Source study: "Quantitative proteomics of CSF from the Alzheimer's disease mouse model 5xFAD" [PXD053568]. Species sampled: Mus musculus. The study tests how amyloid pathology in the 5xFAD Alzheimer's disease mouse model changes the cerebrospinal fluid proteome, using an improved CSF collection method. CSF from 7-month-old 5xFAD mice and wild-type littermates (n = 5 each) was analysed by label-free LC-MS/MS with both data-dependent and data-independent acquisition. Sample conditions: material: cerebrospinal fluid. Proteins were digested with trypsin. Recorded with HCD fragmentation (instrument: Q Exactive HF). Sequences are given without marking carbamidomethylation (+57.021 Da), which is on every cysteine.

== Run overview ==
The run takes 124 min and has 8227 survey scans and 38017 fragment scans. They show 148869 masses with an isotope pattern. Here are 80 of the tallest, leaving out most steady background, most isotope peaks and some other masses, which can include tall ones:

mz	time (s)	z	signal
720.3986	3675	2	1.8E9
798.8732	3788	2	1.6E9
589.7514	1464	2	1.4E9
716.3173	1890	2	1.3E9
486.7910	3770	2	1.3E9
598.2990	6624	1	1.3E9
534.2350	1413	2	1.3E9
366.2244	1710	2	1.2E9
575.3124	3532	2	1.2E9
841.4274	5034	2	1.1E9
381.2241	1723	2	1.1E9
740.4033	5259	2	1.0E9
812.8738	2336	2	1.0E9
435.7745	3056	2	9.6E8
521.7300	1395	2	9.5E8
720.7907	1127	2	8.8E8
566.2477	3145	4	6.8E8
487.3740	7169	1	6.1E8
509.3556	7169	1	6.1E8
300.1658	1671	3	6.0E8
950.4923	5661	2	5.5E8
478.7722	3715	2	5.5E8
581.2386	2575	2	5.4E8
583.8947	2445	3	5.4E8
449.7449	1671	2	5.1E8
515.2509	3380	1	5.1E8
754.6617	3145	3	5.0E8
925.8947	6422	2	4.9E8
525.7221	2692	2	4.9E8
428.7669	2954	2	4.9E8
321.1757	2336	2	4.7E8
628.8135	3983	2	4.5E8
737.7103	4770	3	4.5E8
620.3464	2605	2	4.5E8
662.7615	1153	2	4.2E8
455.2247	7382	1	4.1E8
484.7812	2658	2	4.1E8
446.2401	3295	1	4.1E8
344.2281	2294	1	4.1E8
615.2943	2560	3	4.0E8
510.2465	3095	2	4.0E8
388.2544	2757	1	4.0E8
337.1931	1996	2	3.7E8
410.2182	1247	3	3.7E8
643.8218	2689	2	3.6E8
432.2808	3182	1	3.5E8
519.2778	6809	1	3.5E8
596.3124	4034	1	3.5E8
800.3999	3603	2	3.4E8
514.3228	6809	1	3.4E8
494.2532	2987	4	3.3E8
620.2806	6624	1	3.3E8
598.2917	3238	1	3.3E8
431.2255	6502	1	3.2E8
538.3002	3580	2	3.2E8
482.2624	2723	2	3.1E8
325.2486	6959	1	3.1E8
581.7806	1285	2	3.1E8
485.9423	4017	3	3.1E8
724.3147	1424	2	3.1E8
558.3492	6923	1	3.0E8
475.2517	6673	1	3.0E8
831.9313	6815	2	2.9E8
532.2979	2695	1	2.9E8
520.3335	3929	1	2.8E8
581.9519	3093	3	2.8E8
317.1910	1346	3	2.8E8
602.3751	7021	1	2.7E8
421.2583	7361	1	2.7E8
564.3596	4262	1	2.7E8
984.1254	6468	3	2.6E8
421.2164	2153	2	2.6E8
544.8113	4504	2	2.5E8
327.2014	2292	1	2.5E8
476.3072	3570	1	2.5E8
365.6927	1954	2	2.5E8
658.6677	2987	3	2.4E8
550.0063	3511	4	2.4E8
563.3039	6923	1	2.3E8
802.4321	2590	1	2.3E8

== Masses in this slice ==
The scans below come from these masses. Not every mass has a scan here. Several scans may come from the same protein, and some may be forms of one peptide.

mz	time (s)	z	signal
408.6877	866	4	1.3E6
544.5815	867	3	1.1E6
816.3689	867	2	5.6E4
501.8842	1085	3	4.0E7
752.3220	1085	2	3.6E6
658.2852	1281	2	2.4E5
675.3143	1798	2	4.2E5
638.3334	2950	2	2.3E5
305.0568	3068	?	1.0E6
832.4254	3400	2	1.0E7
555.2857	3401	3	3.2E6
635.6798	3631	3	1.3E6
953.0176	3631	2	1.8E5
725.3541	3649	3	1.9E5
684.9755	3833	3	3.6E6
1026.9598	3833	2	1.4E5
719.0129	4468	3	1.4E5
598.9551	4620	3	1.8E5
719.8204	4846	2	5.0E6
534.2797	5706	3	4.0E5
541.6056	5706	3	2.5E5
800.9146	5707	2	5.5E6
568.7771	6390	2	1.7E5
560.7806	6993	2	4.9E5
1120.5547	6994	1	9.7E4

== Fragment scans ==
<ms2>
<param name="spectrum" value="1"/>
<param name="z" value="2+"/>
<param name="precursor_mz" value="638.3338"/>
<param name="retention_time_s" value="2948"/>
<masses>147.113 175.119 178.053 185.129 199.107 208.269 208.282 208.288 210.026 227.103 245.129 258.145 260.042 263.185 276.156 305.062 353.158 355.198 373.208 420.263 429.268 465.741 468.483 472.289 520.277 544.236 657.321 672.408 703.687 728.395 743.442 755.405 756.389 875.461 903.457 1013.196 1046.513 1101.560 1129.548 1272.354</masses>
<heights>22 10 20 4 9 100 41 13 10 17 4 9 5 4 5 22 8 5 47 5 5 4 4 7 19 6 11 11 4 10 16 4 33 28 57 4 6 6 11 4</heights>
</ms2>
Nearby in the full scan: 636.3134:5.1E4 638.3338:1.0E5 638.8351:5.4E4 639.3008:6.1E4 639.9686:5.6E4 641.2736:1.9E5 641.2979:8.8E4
Ion assignments:
147.113: y1
258.145: y2-H2O
276.156: y2
355.198: y3-H2O
373.208: y3
520.277: y4
544.236: b4
657.321: b5
728.395: a6
756.389: b6
875.461: a7
903.457: b7
1101.560: a9
1129.548: b9
Proposed peptide: REEEIVFPEK - 99%

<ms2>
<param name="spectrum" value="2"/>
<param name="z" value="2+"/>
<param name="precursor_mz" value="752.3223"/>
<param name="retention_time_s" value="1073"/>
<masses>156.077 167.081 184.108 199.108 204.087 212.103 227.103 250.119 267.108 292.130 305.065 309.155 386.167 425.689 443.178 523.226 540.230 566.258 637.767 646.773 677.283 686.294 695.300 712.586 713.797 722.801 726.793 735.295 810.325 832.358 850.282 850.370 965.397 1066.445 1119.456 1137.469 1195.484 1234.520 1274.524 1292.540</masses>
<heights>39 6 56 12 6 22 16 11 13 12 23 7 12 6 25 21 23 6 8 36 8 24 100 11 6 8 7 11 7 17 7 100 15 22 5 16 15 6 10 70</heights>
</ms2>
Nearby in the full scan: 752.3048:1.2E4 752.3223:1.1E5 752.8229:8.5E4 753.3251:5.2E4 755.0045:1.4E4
Ion assignments:
156.077: y1
184.108: a2
199.108: int. PT
212.103: b2
227.103: int. PE
267.108: y2-H2O
292.130: b3-NH3
309.155: b3
386.167: y3
425.689: y7 2+
443.178: int. PETD
523.226: y4
540.230: int. PPETD
566.258: int. PTEHT
637.767: y11-H2O 2+
646.773: y11 2+
686.294: y12-H2O 2+
695.300: y12 2+
832.358: y7-H2O
850.370: y7
965.397: y8
1066.445: y9
1195.484: y10
1274.524: y11-H2O
1292.540: y11
Proposed peptide: NPPETDPTEHTEH - 99%

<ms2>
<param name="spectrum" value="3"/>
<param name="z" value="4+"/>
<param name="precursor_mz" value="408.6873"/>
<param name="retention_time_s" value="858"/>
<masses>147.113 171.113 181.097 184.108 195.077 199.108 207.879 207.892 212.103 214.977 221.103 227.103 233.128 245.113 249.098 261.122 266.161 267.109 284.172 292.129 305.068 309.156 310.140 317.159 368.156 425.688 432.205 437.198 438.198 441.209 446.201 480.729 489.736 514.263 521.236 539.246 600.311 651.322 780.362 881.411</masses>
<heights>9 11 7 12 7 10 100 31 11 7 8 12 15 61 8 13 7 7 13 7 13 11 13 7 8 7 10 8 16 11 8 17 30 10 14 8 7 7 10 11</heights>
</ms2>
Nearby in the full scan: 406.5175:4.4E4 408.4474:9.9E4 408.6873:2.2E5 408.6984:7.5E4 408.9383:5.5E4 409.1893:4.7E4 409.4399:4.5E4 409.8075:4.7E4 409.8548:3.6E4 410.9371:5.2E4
Compared with scan 2, this peptide measures about 128.09 Da heavier. Recurring here: that scan's b2 and b3. Moved by the same mass, divided by the ion's charge: that scan's y1 to 284.172 (y2 here), y3 to 514.263 (y4 here), y4 to 651.322 (y5 here), y7 2+ to 489.736 (y8 2+ here).
Ion assignments:
147.113: y1
184.108: a2
195.077: b2-NH3
212.103: b2
266.161: y2-H2O
284.172: y2
292.129: b3-NH3
309.156: b3
317.159: y5-H2O 2+
368.156: int. TEH
432.205: y7-H2O 2+
438.198: b4
441.209: y7 2+
480.729: y8-H2O 2+
489.736: y8 2+
514.263: y4
521.236: b5-H2O
539.246: b5
651.322: y5
780.362: y6
881.411: y7
Proposed peptide: NPPETDPTEHTEHK - 99%

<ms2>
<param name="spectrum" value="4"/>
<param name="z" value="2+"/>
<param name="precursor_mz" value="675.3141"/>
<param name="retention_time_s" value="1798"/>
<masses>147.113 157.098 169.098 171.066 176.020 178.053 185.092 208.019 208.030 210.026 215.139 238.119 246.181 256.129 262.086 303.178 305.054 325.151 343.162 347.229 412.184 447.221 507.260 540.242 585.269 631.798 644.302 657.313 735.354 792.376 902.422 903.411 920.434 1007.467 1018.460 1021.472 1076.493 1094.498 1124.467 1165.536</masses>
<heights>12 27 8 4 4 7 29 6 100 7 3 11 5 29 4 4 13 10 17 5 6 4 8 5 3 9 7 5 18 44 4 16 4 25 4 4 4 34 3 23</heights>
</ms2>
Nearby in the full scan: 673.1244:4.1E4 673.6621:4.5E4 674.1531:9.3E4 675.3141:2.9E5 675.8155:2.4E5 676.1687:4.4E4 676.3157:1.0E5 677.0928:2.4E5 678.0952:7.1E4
Ion assignments:
147.113: y1
157.098: a2
169.098: int. PA
185.092: b2
238.119: b3-H2O
246.181: y2
256.129: b3
262.086: int. CT
325.151: b4-H2O
343.162: b4
347.229: y3
412.184: b5-H2O
507.260: y4
540.242: b6-H2O
631.798: y12 2+
735.354: y6
792.376: y7
902.422: y8-H2O
903.411: y8-NH3
920.434: y8
1007.467: y9
1076.493: y10-H2O
1094.498: y10
1165.536: y11
Proposed peptide: SPASSQGPMCTVK - 99%

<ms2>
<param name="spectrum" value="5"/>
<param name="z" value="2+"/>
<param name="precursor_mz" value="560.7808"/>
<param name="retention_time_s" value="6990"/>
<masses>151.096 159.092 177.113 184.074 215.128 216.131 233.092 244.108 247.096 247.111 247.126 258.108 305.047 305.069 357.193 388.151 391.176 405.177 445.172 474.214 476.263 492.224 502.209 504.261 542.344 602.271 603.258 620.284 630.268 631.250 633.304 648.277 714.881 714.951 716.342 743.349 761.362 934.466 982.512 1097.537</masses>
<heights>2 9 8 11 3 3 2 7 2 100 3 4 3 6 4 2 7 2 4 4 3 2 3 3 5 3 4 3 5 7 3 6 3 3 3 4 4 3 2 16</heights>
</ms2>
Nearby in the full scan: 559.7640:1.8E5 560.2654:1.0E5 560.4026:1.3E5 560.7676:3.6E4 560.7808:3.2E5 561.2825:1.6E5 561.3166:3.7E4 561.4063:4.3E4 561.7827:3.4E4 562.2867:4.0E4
Ion assignments:
159.092: immonium W
244.108: int. GW
247.111: y2
258.108: b2
357.193: int. GWI
388.151: b3-NH3
391.176: int. FGW
405.177: b3
445.172: b4-NH3
504.261: int. FGWI
620.284: a5
630.268: b5-H2O
631.250: b5-NH3
648.277: b5
743.349: b6-H2O
761.362: b6
Proposed peptide: QEFGWIIPM - 99%

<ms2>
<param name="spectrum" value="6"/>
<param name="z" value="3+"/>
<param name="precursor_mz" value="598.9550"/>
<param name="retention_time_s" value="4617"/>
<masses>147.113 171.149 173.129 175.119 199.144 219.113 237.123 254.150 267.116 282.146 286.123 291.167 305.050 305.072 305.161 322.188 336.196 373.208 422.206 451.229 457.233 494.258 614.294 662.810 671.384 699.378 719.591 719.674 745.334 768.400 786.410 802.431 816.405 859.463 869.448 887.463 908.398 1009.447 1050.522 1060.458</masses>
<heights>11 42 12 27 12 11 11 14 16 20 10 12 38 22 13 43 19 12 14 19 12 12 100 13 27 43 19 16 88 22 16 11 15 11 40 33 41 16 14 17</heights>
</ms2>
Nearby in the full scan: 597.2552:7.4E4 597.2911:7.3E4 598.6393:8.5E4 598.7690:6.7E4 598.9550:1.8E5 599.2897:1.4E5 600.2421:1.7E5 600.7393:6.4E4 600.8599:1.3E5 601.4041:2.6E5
Ion assignments:
173.129: a2
175.119: y1
305.161: y2-NH3
322.188: y2
451.229: y3
614.294: y4
671.384: a7
699.378: b7
745.334: y5
768.400: b8-H2O
786.410: b8
859.463: a9
869.448: b9-H2O
887.463: b9
908.398: y6
1009.447: y7
1050.522: b10
Proposed peptide: SLRDAGVSTYMYEFR - 99%

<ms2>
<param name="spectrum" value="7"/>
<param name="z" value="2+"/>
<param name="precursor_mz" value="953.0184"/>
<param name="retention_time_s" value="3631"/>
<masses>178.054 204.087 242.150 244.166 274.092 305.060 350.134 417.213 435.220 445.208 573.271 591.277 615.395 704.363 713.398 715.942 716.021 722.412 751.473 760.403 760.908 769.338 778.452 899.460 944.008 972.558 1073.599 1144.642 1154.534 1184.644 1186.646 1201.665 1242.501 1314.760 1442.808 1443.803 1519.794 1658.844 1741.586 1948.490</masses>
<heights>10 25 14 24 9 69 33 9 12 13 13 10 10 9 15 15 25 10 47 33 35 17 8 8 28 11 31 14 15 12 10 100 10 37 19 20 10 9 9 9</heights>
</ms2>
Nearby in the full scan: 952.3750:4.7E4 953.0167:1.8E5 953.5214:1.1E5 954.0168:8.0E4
Ion assignments:
242.150: int. LQ
350.134: b3
445.208: b4-H2O
573.271: b5-H2O
591.277: b5
615.395: y5
704.363: b6
713.398: y13-NH3 2+
778.452: y14 2+
944.008: precursor-H2O 2+
972.558: y8
1073.599: y9
1144.642: y10
1184.644: y11-NH3
1201.665: y11
1314.760: y12
1442.808: y13
1443.803: y13 isotope
Proposed peptide: EGYLQIGATTQQAQRLK - 99%

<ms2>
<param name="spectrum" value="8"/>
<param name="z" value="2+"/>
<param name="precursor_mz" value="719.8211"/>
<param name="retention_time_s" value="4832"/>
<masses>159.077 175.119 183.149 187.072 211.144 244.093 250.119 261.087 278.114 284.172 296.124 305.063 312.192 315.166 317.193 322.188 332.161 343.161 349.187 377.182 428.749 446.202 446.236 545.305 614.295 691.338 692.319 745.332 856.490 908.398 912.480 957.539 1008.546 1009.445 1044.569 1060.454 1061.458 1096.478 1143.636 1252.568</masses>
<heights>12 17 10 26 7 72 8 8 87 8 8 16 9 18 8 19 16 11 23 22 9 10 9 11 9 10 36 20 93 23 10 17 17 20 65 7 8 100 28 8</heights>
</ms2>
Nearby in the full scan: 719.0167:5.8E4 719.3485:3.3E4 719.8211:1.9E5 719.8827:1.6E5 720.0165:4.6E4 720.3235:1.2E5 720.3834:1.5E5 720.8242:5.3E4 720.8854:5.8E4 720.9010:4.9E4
Compared with scan 6, the neutral mass is about 356.22 Da lighter. The peaks in common include scan 6's y1, y2, y4, y5, y6 and y7. Moved by the same mass: scan 6's b7 to 343.161 (b4 here).
Ion assignments:
159.077: a2
175.119: y1
187.072: b2
244.093: b3
315.166: a4
322.188: y2
343.161: b4
614.295: y4
745.332: y5
908.398: y6
1009.445: y7
1096.478: y8
1252.568: y10
Proposed peptide: DAGVSTYMYEFR - 99%
Apparently also in the isolation window: APQVSTPTLVEAAR (2+), giving y3 317.193, y4 446.236, y5 545.305, y8 856.490, y9 957.539, y10 1044.569, y11 1143.636

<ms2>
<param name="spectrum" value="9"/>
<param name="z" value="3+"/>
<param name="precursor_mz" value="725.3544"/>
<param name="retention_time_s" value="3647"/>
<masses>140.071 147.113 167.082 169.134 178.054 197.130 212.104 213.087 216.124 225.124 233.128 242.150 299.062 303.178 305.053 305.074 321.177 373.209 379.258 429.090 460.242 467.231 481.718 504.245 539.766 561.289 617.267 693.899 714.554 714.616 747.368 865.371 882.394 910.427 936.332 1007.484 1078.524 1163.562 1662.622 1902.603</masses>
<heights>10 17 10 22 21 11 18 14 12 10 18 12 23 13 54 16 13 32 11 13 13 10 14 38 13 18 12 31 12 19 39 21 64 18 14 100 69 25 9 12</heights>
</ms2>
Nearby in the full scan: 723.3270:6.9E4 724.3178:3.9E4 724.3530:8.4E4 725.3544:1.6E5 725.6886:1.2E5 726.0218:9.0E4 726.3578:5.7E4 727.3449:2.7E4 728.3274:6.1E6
Ion assignments:
147.113: y1
169.134: int. PV-CO
197.130: int. PV
212.104: int. PN
213.087: b2-H2O
373.209: y3
460.242: y4
504.245: y8 2+
539.766: y9 2+
561.289: y5
747.368: y6
882.394: b8-H2O
910.427: y7
1007.484: y8
1078.524: y9
Proposed peptide: ETDNTKPNPVAPYWTSPEK - 90%

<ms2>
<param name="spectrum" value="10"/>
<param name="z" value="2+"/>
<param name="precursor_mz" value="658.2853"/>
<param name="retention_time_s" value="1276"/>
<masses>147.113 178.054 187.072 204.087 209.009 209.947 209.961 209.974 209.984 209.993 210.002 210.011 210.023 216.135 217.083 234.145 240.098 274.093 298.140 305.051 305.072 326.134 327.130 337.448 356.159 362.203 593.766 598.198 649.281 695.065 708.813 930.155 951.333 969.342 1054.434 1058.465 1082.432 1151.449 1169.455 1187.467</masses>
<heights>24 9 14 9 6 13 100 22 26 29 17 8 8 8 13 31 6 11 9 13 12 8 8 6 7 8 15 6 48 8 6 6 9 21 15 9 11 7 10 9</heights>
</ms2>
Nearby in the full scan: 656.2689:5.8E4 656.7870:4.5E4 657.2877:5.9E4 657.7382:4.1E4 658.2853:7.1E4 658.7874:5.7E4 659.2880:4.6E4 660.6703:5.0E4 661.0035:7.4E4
Ion assignments:
147.113: y1
187.072: b2
216.135: y2-H2O
234.145: y2
240.098: b3-H2O
327.130: b4-H2O
593.766: y11 2+
649.281: precursor-H2O 2+
951.333: b9-H2O
969.342: b9
1054.434: a10
1058.465: y9
1082.432: b10
1151.449: b11-H2O
1169.455: b11
Proposed peptide: EGASEEETNLSK with a sodium ion in place of a proton (+21.982 Da); the site is not settled - 90%

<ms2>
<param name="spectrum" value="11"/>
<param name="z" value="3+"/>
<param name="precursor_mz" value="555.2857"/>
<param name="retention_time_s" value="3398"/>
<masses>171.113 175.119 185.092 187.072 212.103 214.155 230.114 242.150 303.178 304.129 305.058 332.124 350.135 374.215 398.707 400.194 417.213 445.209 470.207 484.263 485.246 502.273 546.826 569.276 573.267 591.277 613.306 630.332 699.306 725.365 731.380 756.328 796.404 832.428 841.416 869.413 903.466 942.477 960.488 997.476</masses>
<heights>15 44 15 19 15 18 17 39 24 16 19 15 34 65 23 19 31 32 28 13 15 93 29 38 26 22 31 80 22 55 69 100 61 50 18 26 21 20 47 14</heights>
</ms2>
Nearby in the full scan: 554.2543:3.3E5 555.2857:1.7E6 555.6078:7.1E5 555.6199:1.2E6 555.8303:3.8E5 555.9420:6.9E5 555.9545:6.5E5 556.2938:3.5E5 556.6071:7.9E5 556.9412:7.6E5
Compared with scan 7, this peptide measures about 241.19 Da lighter. Shared peaks include that scan's b3 and b5. Shifted by that mass: that scan's y5 to 374.215 (y3 here), y8 to 731.380 (y6 here), y10 to 903.466 (y8 here), y11 to 960.488 (y9 here).
Ion assignments:
171.113: int. IG
175.119: y1
187.072: b2
212.103: int. TQ-H2O
214.155: int. LQ-CO
230.114: int. TQ
242.150: int. LQ
303.178: y2
332.124: b3-H2O
350.135: b3
374.215: y3
445.209: b4-H2O
484.263: y4-H2O
485.246: y4-NH3
502.273: y4
573.267: b5-H2O
591.277: b5
613.306: y5-NH3
630.332: y5
731.380: y6
832.428: b8
903.466: y8
942.477: y9-H2O
960.488: y9
Proposed peptide: EGYLQIGATTQQAQR - 99%

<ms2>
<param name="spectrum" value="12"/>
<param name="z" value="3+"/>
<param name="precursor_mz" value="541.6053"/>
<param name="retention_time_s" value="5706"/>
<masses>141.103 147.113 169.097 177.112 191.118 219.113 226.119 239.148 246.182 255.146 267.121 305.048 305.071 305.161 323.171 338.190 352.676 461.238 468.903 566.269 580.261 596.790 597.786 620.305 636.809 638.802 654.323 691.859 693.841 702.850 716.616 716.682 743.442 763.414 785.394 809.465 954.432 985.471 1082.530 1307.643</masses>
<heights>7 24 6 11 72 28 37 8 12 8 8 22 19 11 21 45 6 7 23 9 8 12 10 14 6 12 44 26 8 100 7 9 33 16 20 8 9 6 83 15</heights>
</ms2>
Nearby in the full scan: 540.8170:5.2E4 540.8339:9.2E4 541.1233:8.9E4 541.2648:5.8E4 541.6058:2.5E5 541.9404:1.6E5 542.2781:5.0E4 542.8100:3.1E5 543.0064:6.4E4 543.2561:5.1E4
Ion assignments:
141.103: int. AP-CO
147.113: y1
169.097: int. AP
191.118: a2
219.113: b2
226.119: int. PQ
246.182: y2
323.171: int. PPQ
468.903: y12 3+
596.790: y10-H2O 2+
654.323: y11 2+
693.841: y12-H2O 2+
702.850: y12 2+
763.414: y6
985.471: y8
1082.530: y9
1307.643: y11
Proposed peptide: FAPPQPAEPWSFVK and a sodium ion in place of a proton (+21.982 Da), position not fixed by the fragments - 90%

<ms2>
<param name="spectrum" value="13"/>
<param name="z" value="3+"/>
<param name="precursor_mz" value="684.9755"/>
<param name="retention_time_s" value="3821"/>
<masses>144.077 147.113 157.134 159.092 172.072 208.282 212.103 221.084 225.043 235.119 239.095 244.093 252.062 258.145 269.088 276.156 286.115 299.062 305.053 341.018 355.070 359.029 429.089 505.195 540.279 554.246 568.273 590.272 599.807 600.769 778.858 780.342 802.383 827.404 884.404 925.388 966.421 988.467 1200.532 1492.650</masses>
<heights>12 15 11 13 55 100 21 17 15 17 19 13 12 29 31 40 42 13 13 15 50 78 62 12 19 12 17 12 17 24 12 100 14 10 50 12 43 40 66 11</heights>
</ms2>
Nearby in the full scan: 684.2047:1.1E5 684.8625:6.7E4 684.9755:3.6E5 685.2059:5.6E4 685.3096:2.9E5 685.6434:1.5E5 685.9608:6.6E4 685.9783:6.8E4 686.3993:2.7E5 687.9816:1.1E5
Ion assignments:
144.077: a2
147.113: y1
159.092: immonium W
172.072: b2
212.103: int. NP
235.119: int. PH
244.093: int. GEG
258.145: y2-H2O
269.088: b3-NH3
276.156: y2
286.115: b3
505.195: int. PEYD
554.246: y4
568.273: int. PNGEGL
600.769: y9 2+
778.858: y13 2+
780.342: y6
884.404: y15 2+
966.421: y7
1200.532: y9
Proposed peptide: NGNPNGEGLPHWPEYDEK - 99%

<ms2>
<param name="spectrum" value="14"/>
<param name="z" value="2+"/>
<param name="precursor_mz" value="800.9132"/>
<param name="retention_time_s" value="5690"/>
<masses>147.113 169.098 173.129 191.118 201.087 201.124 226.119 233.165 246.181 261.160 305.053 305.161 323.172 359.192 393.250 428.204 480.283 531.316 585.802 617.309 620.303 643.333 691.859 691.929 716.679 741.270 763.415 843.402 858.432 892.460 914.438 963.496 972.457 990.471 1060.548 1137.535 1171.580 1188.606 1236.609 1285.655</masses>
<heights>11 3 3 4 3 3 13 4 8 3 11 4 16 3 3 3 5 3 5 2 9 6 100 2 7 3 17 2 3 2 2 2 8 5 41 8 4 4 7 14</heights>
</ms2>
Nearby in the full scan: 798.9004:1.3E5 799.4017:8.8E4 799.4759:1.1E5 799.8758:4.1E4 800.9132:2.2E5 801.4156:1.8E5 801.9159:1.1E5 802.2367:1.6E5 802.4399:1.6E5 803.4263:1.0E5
Relative to scan 12, this peptide measures about 21.98 Da lighter. Recurring here: that scan's y1, y2 and y6. Moved by the same mass, divided by the ion's charge: scan 12's y8 to 963.496, y9 to 1060.548, y11 to 1285.655, y11 2+ to 643.333, y12 2+ to 691.859.
Ion assignments:
147.113: y1
169.098: int. AP
191.118: a2
201.087: int. AE
226.119: int. PQ
246.181: y2
323.172: int. PPQ
393.250: y3
480.283: y4
585.802: y10-H2O 2+
617.309: int. PWSFV
620.303: int. PPQPAE
643.333: y11 2+
691.859: y12 2+
763.415: y6
892.460: y7
963.496: y8
1060.548: y9
1171.580: y10-NH3
1188.606: y10
1285.655: y11
Proposed peptide: FAPPQPAEPWSFVK - 99%

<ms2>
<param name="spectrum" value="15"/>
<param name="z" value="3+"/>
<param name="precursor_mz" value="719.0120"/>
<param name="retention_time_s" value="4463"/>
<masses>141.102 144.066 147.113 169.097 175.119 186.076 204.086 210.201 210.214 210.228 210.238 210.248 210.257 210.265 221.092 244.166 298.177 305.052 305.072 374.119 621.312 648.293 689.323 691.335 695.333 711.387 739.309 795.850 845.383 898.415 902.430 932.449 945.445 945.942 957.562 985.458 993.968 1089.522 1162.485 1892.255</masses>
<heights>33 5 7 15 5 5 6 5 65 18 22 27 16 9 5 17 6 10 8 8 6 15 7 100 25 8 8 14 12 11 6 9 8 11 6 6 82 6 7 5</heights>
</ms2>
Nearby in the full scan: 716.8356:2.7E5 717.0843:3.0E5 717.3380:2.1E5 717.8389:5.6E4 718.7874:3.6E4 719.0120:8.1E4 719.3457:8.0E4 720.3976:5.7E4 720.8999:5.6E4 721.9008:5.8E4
Ion assignments:
141.102: a2
169.097: b2
175.119: y1
298.177: int. PSI
621.312: y6
695.333: y19 3+
739.309: y13 2+
795.850: y14 2+
845.383: y15 2+
898.415: y8
945.445: y17 2+
945.942: y17 2+ isotope
985.458: y18-NH3 2+
993.968: y18 2+
Proposed peptide: APPSIVLGQEQDNYGGGFQR plus a sodium ion in place of a proton (+21.982 Da), site not determined - 40%

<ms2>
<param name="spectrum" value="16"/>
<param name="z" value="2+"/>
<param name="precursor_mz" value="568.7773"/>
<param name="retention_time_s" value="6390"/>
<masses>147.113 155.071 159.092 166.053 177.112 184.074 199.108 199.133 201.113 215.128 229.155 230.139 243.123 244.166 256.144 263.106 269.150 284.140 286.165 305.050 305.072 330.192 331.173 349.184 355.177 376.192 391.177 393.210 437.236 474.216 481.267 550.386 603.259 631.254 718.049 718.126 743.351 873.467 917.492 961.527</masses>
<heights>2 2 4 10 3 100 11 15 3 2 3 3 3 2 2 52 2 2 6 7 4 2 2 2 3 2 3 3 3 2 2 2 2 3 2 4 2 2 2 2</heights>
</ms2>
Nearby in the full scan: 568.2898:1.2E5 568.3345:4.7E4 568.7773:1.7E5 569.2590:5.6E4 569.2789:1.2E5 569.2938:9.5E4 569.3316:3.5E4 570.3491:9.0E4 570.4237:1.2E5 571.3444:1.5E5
Ion assignments: nothing assigned
Proposed peptide: none found

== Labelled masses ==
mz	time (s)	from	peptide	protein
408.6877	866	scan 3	NPPETDPTEHTEHK	Ces1c
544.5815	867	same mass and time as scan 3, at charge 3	NPPETDPTEHTEHK	Ces1c
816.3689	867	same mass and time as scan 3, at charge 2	NPPETDPTEHTEHK	Ces1c
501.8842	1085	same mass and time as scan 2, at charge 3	NPPETDPTEHTEH	Ces1c
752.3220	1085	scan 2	NPPETDPTEHTEH	Ces1c
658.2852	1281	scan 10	EGASEEETNLSK + a sodium ion in place of a proton (+21.982 Da) (site open)	Ces1c
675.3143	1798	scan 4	SPASSQGPMCTVK	Adamts4
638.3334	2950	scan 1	REEEIVFPEK	Adamts4
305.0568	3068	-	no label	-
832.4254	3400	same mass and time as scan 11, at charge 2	EGYLQIGATTQQAQR	Ces1c
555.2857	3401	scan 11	EGYLQIGATTQQAQR	Ces1c
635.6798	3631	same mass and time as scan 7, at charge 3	EGYLQIGATTQQAQRLK	Ces1c
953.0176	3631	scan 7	EGYLQIGATTQQAQRLK	Ces1c
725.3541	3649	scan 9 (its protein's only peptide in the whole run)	ETDNTKPNPVAPYWTSPEK	Fgfr1 (or a close relative) (rests on one peptide)
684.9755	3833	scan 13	NGNPNGEGLPHWPEYDEK	a variant or close relative of Ces1c
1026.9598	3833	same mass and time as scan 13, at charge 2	NGNPNGEGLPHWPEYDEK	a variant or close relative of Ces1c
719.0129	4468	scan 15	APPSIVLGQEQDNYGGGFQR and a sodium ion in place of a proton (+21.982 Da), position not fixed by the fragments (only a guess)	Apcs, if the peptide is right
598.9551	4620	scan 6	SLRDAGVSTYMYEFR	Ces1c
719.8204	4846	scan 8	DAGVSTYMYEFR	Ces1c
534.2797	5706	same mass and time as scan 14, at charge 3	FAPPQPAEPWSFVK	Ces1c (or a close relative)
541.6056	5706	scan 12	FAPPQPAEPWSFVK with a sodium ion in place of a proton (+21.982 Da); the site is not settled	Ces1c (or a close relative)
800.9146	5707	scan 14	FAPPQPAEPWSFVK	Ces1c (or a close relative)
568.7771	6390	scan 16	no label	-
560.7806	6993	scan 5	QEFGWIIPM	Ces1c
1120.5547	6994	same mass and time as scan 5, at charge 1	QEFGWIIPM	Ces1c

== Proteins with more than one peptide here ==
- Scans 1 and 4: 2 peptides of A disintegrin and metalloproteinase with thrombospondin motifs 4 (Adamts4, Q8BNJ2). These scans cover residues 52-61 and 181-193 of its 833 residues.
- Scans 2, 3, 5, 6, 7, 8, 10, 11, 12, 13 and 14: 10 peptides of Carboxylesterase 1C (Ces1c, P23953) or of its close relatives.